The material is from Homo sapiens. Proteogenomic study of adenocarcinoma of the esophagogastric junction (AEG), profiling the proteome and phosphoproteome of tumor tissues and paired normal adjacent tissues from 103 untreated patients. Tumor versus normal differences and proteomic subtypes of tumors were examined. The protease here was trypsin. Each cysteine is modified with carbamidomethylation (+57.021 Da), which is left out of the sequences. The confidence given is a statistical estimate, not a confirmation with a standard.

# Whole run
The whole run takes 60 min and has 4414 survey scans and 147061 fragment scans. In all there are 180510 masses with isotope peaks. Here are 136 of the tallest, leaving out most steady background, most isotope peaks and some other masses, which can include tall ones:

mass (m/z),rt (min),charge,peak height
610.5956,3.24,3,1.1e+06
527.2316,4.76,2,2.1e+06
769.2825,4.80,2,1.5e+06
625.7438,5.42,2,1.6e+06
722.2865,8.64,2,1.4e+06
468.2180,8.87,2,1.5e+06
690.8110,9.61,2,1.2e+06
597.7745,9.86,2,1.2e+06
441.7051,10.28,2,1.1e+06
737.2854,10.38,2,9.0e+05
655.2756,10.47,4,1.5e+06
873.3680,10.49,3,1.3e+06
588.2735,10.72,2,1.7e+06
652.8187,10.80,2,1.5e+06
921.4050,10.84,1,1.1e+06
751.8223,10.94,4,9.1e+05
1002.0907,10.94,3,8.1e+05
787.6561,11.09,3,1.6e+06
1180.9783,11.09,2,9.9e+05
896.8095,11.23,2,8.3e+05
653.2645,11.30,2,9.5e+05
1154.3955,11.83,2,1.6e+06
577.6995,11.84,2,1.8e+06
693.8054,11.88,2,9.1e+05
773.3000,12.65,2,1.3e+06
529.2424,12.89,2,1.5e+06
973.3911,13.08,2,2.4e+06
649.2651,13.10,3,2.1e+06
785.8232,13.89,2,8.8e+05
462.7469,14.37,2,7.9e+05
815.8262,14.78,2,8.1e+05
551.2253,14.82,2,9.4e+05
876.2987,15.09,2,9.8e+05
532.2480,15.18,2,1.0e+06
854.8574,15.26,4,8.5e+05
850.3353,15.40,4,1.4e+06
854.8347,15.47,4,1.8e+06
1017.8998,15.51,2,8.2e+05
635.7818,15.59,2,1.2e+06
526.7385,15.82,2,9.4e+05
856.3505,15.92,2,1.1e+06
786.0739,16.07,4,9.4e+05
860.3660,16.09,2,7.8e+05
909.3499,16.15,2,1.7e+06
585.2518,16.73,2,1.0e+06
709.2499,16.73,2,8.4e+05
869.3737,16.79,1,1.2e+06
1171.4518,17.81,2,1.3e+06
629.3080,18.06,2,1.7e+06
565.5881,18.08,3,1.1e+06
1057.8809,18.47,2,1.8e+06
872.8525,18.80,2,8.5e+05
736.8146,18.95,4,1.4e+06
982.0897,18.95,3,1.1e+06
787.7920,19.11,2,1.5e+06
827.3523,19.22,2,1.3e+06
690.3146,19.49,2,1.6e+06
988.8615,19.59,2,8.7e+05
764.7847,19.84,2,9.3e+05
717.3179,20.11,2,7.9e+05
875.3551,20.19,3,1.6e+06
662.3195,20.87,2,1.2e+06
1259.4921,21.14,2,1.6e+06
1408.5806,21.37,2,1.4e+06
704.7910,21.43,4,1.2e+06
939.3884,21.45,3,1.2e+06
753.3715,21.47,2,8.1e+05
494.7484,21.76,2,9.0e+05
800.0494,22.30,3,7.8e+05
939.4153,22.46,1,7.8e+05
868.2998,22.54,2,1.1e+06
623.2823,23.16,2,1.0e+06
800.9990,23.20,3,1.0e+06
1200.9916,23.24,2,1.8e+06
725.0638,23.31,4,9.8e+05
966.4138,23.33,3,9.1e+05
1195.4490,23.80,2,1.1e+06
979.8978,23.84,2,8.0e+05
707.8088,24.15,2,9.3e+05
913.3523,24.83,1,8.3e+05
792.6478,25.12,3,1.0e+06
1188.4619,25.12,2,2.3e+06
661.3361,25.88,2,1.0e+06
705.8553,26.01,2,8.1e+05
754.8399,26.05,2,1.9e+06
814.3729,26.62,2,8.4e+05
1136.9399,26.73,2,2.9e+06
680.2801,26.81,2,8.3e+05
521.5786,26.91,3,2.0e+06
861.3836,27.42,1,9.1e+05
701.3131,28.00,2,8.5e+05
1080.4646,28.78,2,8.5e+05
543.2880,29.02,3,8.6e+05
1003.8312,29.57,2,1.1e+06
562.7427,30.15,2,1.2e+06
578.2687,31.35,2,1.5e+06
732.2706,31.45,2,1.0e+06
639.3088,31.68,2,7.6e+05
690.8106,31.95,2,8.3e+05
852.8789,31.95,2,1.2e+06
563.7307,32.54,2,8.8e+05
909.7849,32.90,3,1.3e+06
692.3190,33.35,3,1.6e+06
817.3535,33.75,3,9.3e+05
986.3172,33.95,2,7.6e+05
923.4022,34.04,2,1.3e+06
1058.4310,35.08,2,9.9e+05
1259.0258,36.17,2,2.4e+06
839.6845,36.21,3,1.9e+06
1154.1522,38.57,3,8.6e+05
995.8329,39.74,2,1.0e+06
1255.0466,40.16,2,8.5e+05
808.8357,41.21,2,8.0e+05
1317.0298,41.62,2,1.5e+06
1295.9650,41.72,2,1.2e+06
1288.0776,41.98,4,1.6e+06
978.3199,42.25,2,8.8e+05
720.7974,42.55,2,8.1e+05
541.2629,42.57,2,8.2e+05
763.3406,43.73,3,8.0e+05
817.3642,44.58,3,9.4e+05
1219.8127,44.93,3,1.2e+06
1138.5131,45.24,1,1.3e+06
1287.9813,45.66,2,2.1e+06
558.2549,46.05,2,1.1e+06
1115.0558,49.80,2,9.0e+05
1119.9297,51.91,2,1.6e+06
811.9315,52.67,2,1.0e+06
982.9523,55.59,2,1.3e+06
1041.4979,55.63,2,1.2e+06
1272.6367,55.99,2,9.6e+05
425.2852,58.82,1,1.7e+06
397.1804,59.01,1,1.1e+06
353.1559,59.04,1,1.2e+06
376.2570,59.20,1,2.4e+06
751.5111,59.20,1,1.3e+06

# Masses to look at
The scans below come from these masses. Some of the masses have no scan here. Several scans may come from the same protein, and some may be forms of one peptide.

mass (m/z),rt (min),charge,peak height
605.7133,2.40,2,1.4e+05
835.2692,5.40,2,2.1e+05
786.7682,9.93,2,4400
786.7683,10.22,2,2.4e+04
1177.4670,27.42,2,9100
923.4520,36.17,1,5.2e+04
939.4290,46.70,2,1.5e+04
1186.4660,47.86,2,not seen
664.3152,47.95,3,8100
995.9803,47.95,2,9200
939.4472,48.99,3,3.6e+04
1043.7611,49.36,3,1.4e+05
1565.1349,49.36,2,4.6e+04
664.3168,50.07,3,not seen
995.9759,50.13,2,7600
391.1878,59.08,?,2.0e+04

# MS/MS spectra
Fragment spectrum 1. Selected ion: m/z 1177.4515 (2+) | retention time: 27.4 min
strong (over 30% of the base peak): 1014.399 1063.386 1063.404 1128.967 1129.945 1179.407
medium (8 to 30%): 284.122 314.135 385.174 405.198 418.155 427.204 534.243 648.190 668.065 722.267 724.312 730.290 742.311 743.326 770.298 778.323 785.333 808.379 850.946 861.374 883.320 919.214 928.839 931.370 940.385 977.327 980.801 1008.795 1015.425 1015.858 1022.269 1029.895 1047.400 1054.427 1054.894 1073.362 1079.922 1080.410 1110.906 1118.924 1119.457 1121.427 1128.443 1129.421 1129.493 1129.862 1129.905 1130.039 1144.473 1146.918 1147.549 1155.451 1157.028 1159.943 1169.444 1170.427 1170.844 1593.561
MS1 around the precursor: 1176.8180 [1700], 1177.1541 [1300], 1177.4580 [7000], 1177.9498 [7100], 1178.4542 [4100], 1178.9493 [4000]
Candidates:
1. VEPTDAESEWHS(+79.97)ENEEEEK, probability 80%
Matched peaks: y3 = 405.198, y4 = 534.243, y8 = 1073.362, y17++ = 1063.404, b7 = 742.311, b10 = 1144.473, y17-H3PO4++ = 1014.399, y17-NH3++ = 1054.894, y18-H2O++ = 1118.924, b7-H2O = 724.312, b9-H2O = 940.385, p-H3PO4++ = 1128.443, internal-PTD = 314.135

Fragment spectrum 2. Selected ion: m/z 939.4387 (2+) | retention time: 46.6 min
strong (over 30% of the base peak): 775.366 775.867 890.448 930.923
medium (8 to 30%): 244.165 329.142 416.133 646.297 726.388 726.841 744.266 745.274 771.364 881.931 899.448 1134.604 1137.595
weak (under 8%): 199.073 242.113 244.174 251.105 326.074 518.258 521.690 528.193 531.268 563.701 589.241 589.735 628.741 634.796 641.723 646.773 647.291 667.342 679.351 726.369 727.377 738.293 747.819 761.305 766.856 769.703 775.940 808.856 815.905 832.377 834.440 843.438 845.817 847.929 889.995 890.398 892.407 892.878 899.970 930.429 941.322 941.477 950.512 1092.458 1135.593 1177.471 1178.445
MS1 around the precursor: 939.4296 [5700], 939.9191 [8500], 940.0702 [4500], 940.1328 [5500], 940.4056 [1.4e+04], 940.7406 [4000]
Candidates:
1. DNVPHT(+79.97)PSSYIETLPK, probability 99%
Matched peaks: y2 = 244.165, y8 = 950.512, y10 = 1134.604, y12++ = 726.841, y13++ = 775.366, y15++ = 881.931, b3 = 329.142, b6 = 744.266, b10 = 1178.445, b10++ = 589.735, b13++ = 761.305, y13-H3PO4++ = 726.388, y13-NH3++ = 766.856, y14-H2O++ = 815.905, b6-H3PO4 = 646.297, b14-H2O++ = 808.856, p-H3PO4++ = 890.448, p-H2O++ = 930.429, p-NH3++ = 930.923, internal-PHT(+79.97) = 416.133, y13++ 13C = 775.867

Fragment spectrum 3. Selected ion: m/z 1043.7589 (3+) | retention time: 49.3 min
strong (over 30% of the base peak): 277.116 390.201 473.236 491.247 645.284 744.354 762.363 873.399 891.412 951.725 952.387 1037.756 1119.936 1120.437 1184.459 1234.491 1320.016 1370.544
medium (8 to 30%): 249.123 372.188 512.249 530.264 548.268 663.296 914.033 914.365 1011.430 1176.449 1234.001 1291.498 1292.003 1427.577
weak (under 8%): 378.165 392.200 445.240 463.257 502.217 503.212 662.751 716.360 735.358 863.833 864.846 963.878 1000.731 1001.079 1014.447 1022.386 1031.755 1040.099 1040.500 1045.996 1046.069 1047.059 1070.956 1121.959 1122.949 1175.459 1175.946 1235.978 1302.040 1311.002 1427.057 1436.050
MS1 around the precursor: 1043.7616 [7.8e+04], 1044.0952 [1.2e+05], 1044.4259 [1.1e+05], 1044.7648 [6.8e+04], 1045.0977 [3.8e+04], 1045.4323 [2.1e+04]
Candidates:
1. EFITGDVEPTDAESEWHS(+79.97)ENEEEEKL, probability 65%
2. EFITGDVEPTDAES(+79.97)EWHSENEEEEKL, probability 20%
Same sequence; the site is what is uncertain.
Matched peaks, taking the likeliest candidate: y18++ = 1119.936, y19++ = 1184.459, y20++ = 1234.001, y21++ = 1291.498, y22++ = 1320.016, y23++ = 1370.544, y23+++ = 914.033, y24++ = 1427.057, y24+++ = 951.725, b2 = 277.116, b3 = 390.201, b4 = 491.247, b5 = 548.268, b6 = 663.296, b7 = 762.363, b8 = 891.412, b19++ = 1120.437, y18-H3PO4++ = 1070.956, y19-H2O++ = 1175.459, y19-NH3++ = 1175.946, y22-H2O++ = 1311.002, b3-H2O = 372.188, b4-H2O = 473.236, b5-H2O = 530.264, b6-H2O = 645.284, b7-H2O = 744.354, b8-H2O = 873.399, a2 = 249.123, a4 = 463.257, p-H2O+++ = 1037.756, y23+++ 13C = 914.365, y21++ 13C = 1292.003

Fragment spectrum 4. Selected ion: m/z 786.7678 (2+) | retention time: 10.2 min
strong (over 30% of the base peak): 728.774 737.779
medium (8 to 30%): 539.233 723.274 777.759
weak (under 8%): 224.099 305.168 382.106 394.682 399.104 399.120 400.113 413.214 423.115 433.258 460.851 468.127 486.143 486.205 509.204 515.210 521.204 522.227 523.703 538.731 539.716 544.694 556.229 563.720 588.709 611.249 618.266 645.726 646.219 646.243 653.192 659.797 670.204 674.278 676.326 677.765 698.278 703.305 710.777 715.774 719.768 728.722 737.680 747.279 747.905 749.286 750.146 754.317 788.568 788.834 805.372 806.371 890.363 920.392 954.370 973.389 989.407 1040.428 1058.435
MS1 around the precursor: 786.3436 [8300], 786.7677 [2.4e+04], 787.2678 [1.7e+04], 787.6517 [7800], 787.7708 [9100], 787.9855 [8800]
Candidates:
1. (-17.03)-QGDDSS(+79.97)DEEDKER, probability 70%
2. (-17.03)-QGDDS(+79.97)SDEEDKER, probability 20%
Same sequence; the site is what is uncertain.
Matched peaks, taking the likeliest candidate: y5 = 676.326, y6 = 805.372, y7 = 920.392, b4 = 399.120, b5 = 486.143, y6-NH3++ = 394.682, y8-H3PO4 = 989.407, y9-H3PO4++ = 538.731, b5-H2O = 468.127, b7-H3PO4 = 670.204, p-H3PO4++ = 737.779, p-H2O++ = 777.759

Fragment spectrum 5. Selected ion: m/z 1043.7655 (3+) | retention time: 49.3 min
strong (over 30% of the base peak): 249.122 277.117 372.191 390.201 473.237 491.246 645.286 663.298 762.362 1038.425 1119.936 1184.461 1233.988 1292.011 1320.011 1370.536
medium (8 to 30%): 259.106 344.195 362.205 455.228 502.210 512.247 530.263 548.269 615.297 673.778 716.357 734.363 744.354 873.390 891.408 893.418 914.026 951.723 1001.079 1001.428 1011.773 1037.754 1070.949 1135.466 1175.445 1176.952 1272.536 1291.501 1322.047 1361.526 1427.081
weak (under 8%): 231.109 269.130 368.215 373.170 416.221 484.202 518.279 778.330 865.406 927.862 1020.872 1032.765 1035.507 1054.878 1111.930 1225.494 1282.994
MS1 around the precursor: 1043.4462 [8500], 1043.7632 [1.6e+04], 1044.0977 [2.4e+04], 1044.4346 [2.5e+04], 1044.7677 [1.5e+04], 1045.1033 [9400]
Candidates:
1. EFITGDVEPTDAESEWHS(+79.97)ENEEEEKL, probability 65%
2. EFITGDVEPTDAES(+79.97)EWHSENEEEEKL, probability 25%
Same sequence; the site is what is uncertain.
Matched peaks, taking the likeliest candidate: y4 = 518.279, y14++ = 927.862, y18++ = 1119.936, y19++ = 1184.461, y20++ = 1233.988, y21++ = 1291.501, y22++ = 1320.011, y23++ = 1370.536, y23+++ = 914.026, y24++ = 1427.081, y24+++ = 951.723, b2 = 277.117, b3 = 390.201, b4 = 491.246, b5 = 548.269, b6 = 663.298, b7 = 762.362, b8 = 891.408, y8-H2O = 1001.428, y18-H3PO4++ = 1070.949, y19-H3PO4++ = 1135.466, y19-H2O++ = 1175.445, y21-NH3++ = 1282.994, y23-H2O++ = 1361.526, b2-H2O = 259.106, b3-H2O = 372.191, b4-H2O = 473.237, b5-H2O = 530.263, b6-H2O = 645.286, b7-H2O = 744.354, b8-H2O = 873.390, a2 = 249.122, a3 = 362.205, p-H2O+++ = 1037.754, internal-TGDV = 373.170, y21++ 13C = 1292.011

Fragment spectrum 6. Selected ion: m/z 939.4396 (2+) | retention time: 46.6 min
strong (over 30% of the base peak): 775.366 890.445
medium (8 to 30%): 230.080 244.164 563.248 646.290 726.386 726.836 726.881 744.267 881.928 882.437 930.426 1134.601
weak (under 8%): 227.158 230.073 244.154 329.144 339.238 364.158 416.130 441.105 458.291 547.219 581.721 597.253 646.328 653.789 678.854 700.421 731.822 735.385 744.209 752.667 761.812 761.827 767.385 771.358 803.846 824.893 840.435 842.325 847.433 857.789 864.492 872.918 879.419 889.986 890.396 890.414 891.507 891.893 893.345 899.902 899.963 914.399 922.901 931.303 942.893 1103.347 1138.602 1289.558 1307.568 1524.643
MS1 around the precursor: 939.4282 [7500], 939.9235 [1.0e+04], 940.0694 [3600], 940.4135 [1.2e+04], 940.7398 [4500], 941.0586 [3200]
The same precursor as scan 2 and at about the same time. Shared peaks include scan 2's b3, b6, y2, y10, y12++, y13++ and y15++.
Candidates:
1. DNVPHT(+79.97)PSSYIETLPK, probability 99%
Matched peaks: y2 = 244.164, y4 = 458.291, y6 = 700.421, y10 = 1134.601, y12++ = 726.836, y13++ = 775.366, y14++ = 824.893, y15++ = 881.928, b2 = 230.080, b3 = 329.144, b5 = 563.248, b6 = 744.267, y3-H2O = 339.238, y13-H3PO4++ = 726.386, y15-H2O++ = 872.918, b6-H3PO4 = 646.290, p-H3PO4++ = 890.445, p-H2O++ = 930.426, internal-PHT(+79.97) = 416.130, y13-H3PO4++ 13C = 726.881, y15++ 13C = 882.437

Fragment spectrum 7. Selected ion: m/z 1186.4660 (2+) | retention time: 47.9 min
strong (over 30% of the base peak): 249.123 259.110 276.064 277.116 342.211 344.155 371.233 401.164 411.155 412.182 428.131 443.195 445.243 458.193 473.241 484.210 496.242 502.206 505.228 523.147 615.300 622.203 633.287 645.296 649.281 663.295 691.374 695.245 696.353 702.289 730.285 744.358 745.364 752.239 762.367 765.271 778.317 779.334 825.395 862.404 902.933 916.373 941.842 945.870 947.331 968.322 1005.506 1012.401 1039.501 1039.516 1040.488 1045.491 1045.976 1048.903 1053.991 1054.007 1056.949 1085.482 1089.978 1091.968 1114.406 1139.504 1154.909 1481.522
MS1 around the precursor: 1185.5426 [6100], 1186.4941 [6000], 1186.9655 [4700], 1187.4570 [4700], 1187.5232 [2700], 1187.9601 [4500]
Candidates:
1. EFITGDVEPTDAESEWHS(+79.97)EN, probability 75%
2. EFITGDVEPTDAES(+79.97)EWHSEN, probability 10%
Same sequence; the site is what is uncertain.
Matched peaks, taking the likeliest candidate: y5 = 752.239, y7 = 968.322, y12 = 1481.522, b2 = 277.116, b6 = 663.295, b7 = 762.367, b2-H2O = 259.110, b4-H2O = 473.241, b6-H2O = 645.296, b7-H2O = 744.358, a2 = 249.123

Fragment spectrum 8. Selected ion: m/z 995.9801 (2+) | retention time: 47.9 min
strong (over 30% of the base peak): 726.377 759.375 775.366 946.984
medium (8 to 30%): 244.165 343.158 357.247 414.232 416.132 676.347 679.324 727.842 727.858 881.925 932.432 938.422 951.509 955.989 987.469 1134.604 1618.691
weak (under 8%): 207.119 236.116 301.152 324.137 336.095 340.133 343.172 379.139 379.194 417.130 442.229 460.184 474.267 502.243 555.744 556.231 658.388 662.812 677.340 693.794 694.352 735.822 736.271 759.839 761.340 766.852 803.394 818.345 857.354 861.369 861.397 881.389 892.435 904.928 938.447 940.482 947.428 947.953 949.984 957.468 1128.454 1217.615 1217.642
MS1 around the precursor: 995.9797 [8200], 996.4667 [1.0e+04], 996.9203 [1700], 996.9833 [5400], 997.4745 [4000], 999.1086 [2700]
Against scan 6, the neutral mass is about 113.08 Da heavier. Recurring here: scan 6's y2, y10, y13++ and y15++. Moved by the same mass: that scan's b2 to 343.158 (b3 here), b3 to 442.229 (b4 here), b6 to 857.354 (b7 here).
Candidates:
1. LDNVPHT(+79.97)PSSYIETLPK, probability 99%
Matched peaks: y2 = 244.165, y3 = 357.247, y10 = 1134.604, y13++ = 775.366, y15++ = 881.925, b3 = 343.158, b4 = 442.229, b6 = 676.347, b7 = 857.354, b10 = 1128.454, y11-H3PO4 = 1217.642, y13-H3PO4++ = 726.377, y13-NH3++ = 766.852, b7-H3PO4 = 759.375, b10-NH3++ = 556.231, b12-H2O++ = 693.794, a4 = 414.232, p-H3PO4++ = 946.984, p-NH3++ = 987.469, internal-PHT(+79.97) = 416.132

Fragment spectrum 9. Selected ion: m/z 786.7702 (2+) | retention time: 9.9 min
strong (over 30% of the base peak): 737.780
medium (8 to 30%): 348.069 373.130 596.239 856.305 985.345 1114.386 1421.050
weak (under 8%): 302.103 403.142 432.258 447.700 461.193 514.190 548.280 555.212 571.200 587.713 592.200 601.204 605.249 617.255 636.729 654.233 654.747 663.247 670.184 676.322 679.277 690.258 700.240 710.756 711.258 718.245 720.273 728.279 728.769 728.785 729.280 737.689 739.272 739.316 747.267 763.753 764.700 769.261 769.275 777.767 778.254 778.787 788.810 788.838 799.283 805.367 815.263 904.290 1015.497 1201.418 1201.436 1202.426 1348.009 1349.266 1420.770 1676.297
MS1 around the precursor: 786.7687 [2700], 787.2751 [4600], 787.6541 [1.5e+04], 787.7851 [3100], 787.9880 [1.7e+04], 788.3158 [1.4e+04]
Candidates:
1. (-17.03)-QGDDS(+79.97)SDEEDKER, probability 50%
2. (-17.03)-QGDDSS(+79.97)DEEDKER, probability 40%
Same sequence; the site is what is uncertain.
Matched peaks, taking the likeliest candidate: y3 = 432.258, y5 = 676.322, y6 = 805.367, y9++ = 587.713, y10-H3PO4++ = 596.239, y10-NH3++ = 636.729, b7-H3PO4 = 670.184, p-H3PO4++ = 737.780, p-H2O++ = 777.767, p-NH3++ = 778.254

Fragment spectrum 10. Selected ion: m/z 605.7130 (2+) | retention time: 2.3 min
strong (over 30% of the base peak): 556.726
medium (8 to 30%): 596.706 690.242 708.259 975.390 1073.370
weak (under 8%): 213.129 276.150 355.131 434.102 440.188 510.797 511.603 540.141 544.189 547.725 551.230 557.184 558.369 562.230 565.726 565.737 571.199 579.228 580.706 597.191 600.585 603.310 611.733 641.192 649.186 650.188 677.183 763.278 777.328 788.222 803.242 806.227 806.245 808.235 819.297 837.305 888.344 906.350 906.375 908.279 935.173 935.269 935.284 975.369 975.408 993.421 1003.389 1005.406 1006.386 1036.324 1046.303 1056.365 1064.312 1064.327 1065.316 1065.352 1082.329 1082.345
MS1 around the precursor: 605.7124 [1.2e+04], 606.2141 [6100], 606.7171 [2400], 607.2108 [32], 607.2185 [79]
Candidates:
1. HS(+79.97)ENEEEEK, probability 99%
Matched peaks: y2 = 276.150, y6 = 777.328, y7 = 906.375, y8 = 1073.370, b3 = 434.102, b5 = 677.183, b6 = 806.227, b7 = 935.284, b8 = 1064.327, y7-H2O = 888.344, y8-H3PO4 = 975.390, b6-H3PO4 = 708.259, b6-H2O = 788.222, b7-H3PO4 = 837.305, b8-H2O = 1046.303, a8 = 1036.324, p-H3PO4++ = 556.726, p-H2O++ = 596.706, p-NH3++ = 597.191

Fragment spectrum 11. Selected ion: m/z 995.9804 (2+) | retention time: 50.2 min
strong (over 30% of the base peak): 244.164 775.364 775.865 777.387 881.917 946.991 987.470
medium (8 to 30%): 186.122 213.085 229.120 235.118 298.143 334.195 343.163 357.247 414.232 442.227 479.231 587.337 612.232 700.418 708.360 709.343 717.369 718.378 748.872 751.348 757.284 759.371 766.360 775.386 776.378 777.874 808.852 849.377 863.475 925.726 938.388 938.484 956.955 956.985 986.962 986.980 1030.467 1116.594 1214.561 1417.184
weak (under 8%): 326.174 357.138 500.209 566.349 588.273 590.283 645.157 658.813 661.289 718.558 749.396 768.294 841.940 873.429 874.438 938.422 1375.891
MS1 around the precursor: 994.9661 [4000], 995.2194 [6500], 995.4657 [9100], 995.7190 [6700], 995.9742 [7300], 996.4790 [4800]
Same precursor as scan 8, but 2 min later. A modification may sit on another residue here, which would move the fragments between the two sites. Recurring here: that scan's b3, b4, y2, y3, y13++ and y15++.
Candidates:
1. LDNVPHTPS(+79.97)SYIETLPK, probability 50%
2. LDNVPHTPSS(+79.97)YIETLPK, probability 45%
Same sequence; the site is what is uncertain.
Matched peaks, taking the likeliest candidate: y2 = 244.164, y3 = 357.247, y5 = 587.337, y6 = 700.418, y7 = 863.475, y10 = 1214.561, y13++ = 775.364, y15++ = 881.917, b2 = 229.120, b3 = 343.163, b4 = 442.227, b7 = 777.387, b8 = 874.438, y10-H3PO4 = 1116.594, y13-H2O++ = 766.360, b7-H2O = 759.371, b14-H2O++ = 808.852, a4 = 414.232, p-H3PO4++ = 946.991, p-H2O++ = 986.980, p-NH3++ = 987.470, internal-PH = 235.118, y13++ 13C = 775.865

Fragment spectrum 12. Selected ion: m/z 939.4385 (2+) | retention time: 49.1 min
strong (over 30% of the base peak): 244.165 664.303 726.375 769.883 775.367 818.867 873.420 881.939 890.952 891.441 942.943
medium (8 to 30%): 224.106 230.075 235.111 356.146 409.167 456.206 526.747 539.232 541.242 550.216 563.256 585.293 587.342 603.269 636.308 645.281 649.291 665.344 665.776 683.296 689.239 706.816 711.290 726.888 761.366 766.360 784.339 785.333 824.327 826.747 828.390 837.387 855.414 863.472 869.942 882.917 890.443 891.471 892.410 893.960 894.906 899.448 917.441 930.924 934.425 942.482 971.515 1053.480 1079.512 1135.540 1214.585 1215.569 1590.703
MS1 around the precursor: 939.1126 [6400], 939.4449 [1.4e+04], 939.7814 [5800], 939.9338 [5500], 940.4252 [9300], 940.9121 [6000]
Candidates:
1. DNVPHTPSS(+79.97)YIETLPK, probability 45%
2. DNVPHTPS(+79.97)SYIETLPK, probability 45%
3. DNVPHTPSSYIET(+79.97)LPK, probability 5%
Same sequence; the site is what is uncertain.
Matched peaks, taking the likeliest candidate: y2 = 244.165, y5 = 587.342, y7 = 863.472, y10 = 1214.585, y13++ = 775.367, y15++ = 881.939, b2 = 230.075, b5 = 563.256, b6 = 664.303, b7 = 761.366, y13-H3PO4++ = 726.375, y13-H2O++ = 766.360, y15-NH3++ = 873.420, b4-NH3 = 409.167, a6 = 636.308, p-H3PO4++ = 890.443, p-NH3++ = 930.924

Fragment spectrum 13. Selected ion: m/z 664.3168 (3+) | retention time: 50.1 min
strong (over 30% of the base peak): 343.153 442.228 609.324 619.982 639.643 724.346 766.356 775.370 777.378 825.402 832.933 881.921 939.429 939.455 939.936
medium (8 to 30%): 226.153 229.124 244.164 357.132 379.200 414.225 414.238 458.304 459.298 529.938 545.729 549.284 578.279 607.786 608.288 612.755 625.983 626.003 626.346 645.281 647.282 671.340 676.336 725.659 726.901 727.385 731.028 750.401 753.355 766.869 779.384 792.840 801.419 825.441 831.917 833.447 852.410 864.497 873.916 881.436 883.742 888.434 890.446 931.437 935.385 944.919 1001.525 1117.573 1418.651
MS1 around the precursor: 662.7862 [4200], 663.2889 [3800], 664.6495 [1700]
Same neutral mass as scan 8, in a different charge state, but 2 min later. A modification may sit on another residue here, which would move the fragments between the two sites. The peaks in common include scan 8's b4, b6, y2, y13++ and y15++.
Candidates:
1. LDNVPHTPSS(+79.97)YIETLPK, probability 55%
2. LDNVPHTPS(+79.97)SYIETLPK, probability 30%
Same sequence; the site is what is uncertain.
Matched peaks, taking the likeliest candidate: y2 = 244.164, y4 = 458.304, y10++ = 607.786, y13++ = 775.370, y15++ = 881.921, y16++ = 939.429, b4 = 442.228, b6 = 676.336, b7 = 777.378, y2-H2O = 226.153, y11-H3PO4++ = 609.324, y13-H2O++ = 766.356, y15-H3PO4++ = 832.933, y16-H3PO4++ = 890.446, b15-H3PO4++ = 825.402, y10++ 13C = 608.288, y16++ 13C = 939.936

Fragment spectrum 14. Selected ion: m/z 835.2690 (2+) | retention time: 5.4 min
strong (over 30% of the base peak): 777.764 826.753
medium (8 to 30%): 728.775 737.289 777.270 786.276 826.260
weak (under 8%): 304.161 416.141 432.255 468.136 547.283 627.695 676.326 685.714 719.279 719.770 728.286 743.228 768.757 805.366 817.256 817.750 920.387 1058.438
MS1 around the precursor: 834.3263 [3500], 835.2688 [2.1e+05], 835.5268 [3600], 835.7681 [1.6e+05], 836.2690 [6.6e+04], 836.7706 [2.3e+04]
Candidates:
1. QGDDS(+79.97)S(+79.97)DEEDKER, probability 99%
Matched peaks: y2 = 304.161, y3 = 432.255, y4 = 547.283, y5 = 676.326, y6 = 805.366, y7 = 920.387, y9++ = 627.695, b4 = 416.141, p-H3PO4++ = 786.276, p-H2O++ = 826.260, p-NH3++ = 826.753

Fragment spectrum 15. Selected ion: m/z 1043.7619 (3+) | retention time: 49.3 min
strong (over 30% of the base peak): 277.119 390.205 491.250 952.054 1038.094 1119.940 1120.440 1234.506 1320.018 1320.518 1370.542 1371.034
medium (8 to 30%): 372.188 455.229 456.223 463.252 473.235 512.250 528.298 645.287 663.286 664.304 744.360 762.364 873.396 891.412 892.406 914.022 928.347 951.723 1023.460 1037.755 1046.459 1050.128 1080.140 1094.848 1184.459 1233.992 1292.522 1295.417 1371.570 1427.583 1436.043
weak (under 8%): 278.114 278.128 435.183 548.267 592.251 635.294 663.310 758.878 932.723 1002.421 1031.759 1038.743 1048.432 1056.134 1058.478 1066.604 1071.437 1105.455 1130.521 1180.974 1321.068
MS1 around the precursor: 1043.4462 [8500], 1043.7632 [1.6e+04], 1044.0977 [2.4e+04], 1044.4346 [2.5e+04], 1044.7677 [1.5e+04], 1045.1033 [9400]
Candidates:
1. EFITGDVEPTDAESEWHS(+79.97)ENEEEEKL, probability 55%
2. EFITGDVEPTDAES(+79.97)EWHSENEEEEKL, probability 30%
3. EFITGDVEPT(+79.97)DAESEWHSENEEEEKL, probability 5%
Same sequence; the site is what is uncertain.
Matched peaks, taking the likeliest candidate: y18++ = 1119.940, y19++ = 1184.459, y20++ = 1233.992, y22++ = 1320.018, y23++ = 1370.542, y24+++ = 951.723, b2 = 277.119, b3 = 390.205, b4 = 491.250, b5 = 548.267, b7 = 762.364, b8 = 891.412, b19++ = 1120.440, b23++ = 1371.034, y8-NH3 = 1002.421, b3-H2O = 372.188, b4-H2O = 473.235, b6-H2O = 645.287, b7-H2O = 744.360, b8-H2O = 873.396, b19-H3PO4++ = 1071.437, a4 = 463.252, p-H2O+++ = 1037.755, p-NH3+++ = 1038.094, y24+++ 13C = 952.054, y22++ 13C = 1320.518

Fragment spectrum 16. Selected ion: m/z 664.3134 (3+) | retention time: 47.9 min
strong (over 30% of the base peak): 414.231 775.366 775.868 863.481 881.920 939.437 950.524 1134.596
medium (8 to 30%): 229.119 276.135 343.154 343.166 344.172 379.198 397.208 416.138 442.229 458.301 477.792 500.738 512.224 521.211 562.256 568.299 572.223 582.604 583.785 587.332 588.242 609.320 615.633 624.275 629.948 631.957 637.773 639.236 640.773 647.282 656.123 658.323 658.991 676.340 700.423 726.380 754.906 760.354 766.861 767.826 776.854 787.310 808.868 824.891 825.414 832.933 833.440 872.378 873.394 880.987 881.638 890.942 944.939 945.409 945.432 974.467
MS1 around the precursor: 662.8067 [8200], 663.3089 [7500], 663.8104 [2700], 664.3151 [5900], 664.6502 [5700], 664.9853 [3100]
The same neutral mass as scan 8, in a different charge state and at about the same time. Recurring here: that scan's b3, b4, b6, y10, y13++ and y15++.
Candidates:
1. LDNVPHT(+79.97)PSSYIETLPK, probability 95%
Matched peaks: y4 = 458.301, y5 = 587.332, y6 = 700.423, y7 = 863.481, y8 = 950.524, y10 = 1134.596, y11++ = 658.323, y13++ = 775.366, y14++ = 824.891, y15++ = 881.920, y16++ = 939.437, b2 = 229.119, b3 = 343.166, b4 = 442.229, b6 = 676.340, y11-H3PO4++ = 609.320, y13-H3PO4++ = 726.380, y13-NH3++ = 766.861, y15-H3PO4++ = 832.933, y15-NH3++ = 873.394, b9-H2O++ = 512.224, b14-H2O++ = 808.868, b15-H3PO4++ = 825.414, a4 = 414.231, y13++ 13C = 775.868, y15-H3PO4++ 13C = 833.440

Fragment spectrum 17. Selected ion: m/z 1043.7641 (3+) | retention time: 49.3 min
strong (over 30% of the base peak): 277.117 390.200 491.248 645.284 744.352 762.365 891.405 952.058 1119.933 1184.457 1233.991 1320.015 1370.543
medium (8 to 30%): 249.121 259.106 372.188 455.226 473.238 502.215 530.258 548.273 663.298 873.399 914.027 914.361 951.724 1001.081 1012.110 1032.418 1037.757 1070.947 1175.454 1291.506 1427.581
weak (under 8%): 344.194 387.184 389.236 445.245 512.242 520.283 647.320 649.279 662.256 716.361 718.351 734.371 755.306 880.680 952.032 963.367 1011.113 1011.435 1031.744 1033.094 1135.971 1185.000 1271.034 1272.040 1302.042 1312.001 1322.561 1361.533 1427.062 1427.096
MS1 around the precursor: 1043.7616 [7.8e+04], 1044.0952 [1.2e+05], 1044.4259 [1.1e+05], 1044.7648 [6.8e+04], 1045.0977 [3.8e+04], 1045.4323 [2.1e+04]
Candidates:
1. EFITGDVEPTDAESEWHS(+79.97)ENEEEEKL, probability 85%
2. EFITGDVEPTDAES(+79.97)EWHSENEEEEKL, probability 5%
Same sequence; the site is what is uncertain.
Matched peaks, taking the likeliest candidate: y3 = 389.236, y5 = 647.320, y10++ = 662.256, y15++ = 963.367, y18++ = 1119.933, y19++ = 1184.457, y20++ = 1233.991, y21++ = 1291.506, y22++ = 1320.015, y23++ = 1370.543, y23+++ = 914.027, y24++ = 1427.096, y24+++ = 951.724, b2 = 277.117, b3 = 390.200, b4 = 491.248, b5 = 548.273, b6 = 663.298, b7 = 762.365, b8 = 891.405, y18-H3PO4++ = 1070.947, y19-H2O++ = 1175.454, y20-H3PO4++ = 1185.000, y22-H3PO4++ = 1271.034, y23-H2O++ = 1361.533, b2-H2O = 259.106, b3-H2O = 372.188, b4-H2O = 473.238, b5-H2O = 530.258, b6-H2O = 645.284, b7-H2O = 744.352, b8-H2O = 873.399, a2 = 249.121, a7 = 734.371, p-H3PO4+++ = 1011.113, p-H2O+++ = 1037.757, internal-EEK = 387.184, y23+++ 13C = 914.361, y24+++ 13C = 952.058

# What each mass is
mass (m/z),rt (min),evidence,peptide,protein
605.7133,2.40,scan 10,HS(+79.97)ENEEEEK,NAP1L4
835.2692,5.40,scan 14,QGDDS(+79.97)S(+79.97)DEEDKER,STX4
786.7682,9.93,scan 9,(-17.03)-QGDDS(+79.97)SDEEDKER (site uncertain),STX4
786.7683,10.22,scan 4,(-17.03)-QGDDSS(+79.97)DEEDKER (site uncertain),STX4
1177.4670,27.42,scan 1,VEPTDAESEWHS(+79.97)ENEEEEK (uncertain),"NAP1L4, if the peptide is right"
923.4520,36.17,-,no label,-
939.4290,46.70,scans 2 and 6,DNVPHT(+79.97)PSSYIETLPK,NAP1L4
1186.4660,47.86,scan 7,EFITGDVEPTDAESEWHS(+79.97)EN (site uncertain),NAP1L4
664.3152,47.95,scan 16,LDNVPHT(+79.97)PSSYIETLPK,NAP1L4
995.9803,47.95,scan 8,LDNVPHT(+79.97)PSSYIETLPK,NAP1L4
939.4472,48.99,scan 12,DNVPHTPSS(+79.97)YIETLPK (site uncertain),NAP1L4
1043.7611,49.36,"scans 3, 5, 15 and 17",EFITGDVEPTDAESEWHS(+79.97)ENEEEEKL (site uncertain),NAP1L4
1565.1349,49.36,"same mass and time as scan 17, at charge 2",EFITGDVEPTDAESEWHS(+79.97)ENEEEEKL (site uncertain),NAP1L4
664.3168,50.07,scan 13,LDNVPHTPSS(+79.97)YIETLPK (site uncertain),NAP1L4
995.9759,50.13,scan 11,LDNVPHTPS(+79.97)SYIETLPK (site uncertain),NAP1L4
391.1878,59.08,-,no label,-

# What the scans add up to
- Scans 2, 3, 5, 6, 7, 8, 10, 11, 12, 13, 15, 16 and 17: 5 peptides of Nucleosome assembly protein 1-like 4 (NAP1L4, Q99733). These scans cover residues 45-61 and 108-133 of its 375 residues. Scan 1 may belong here too.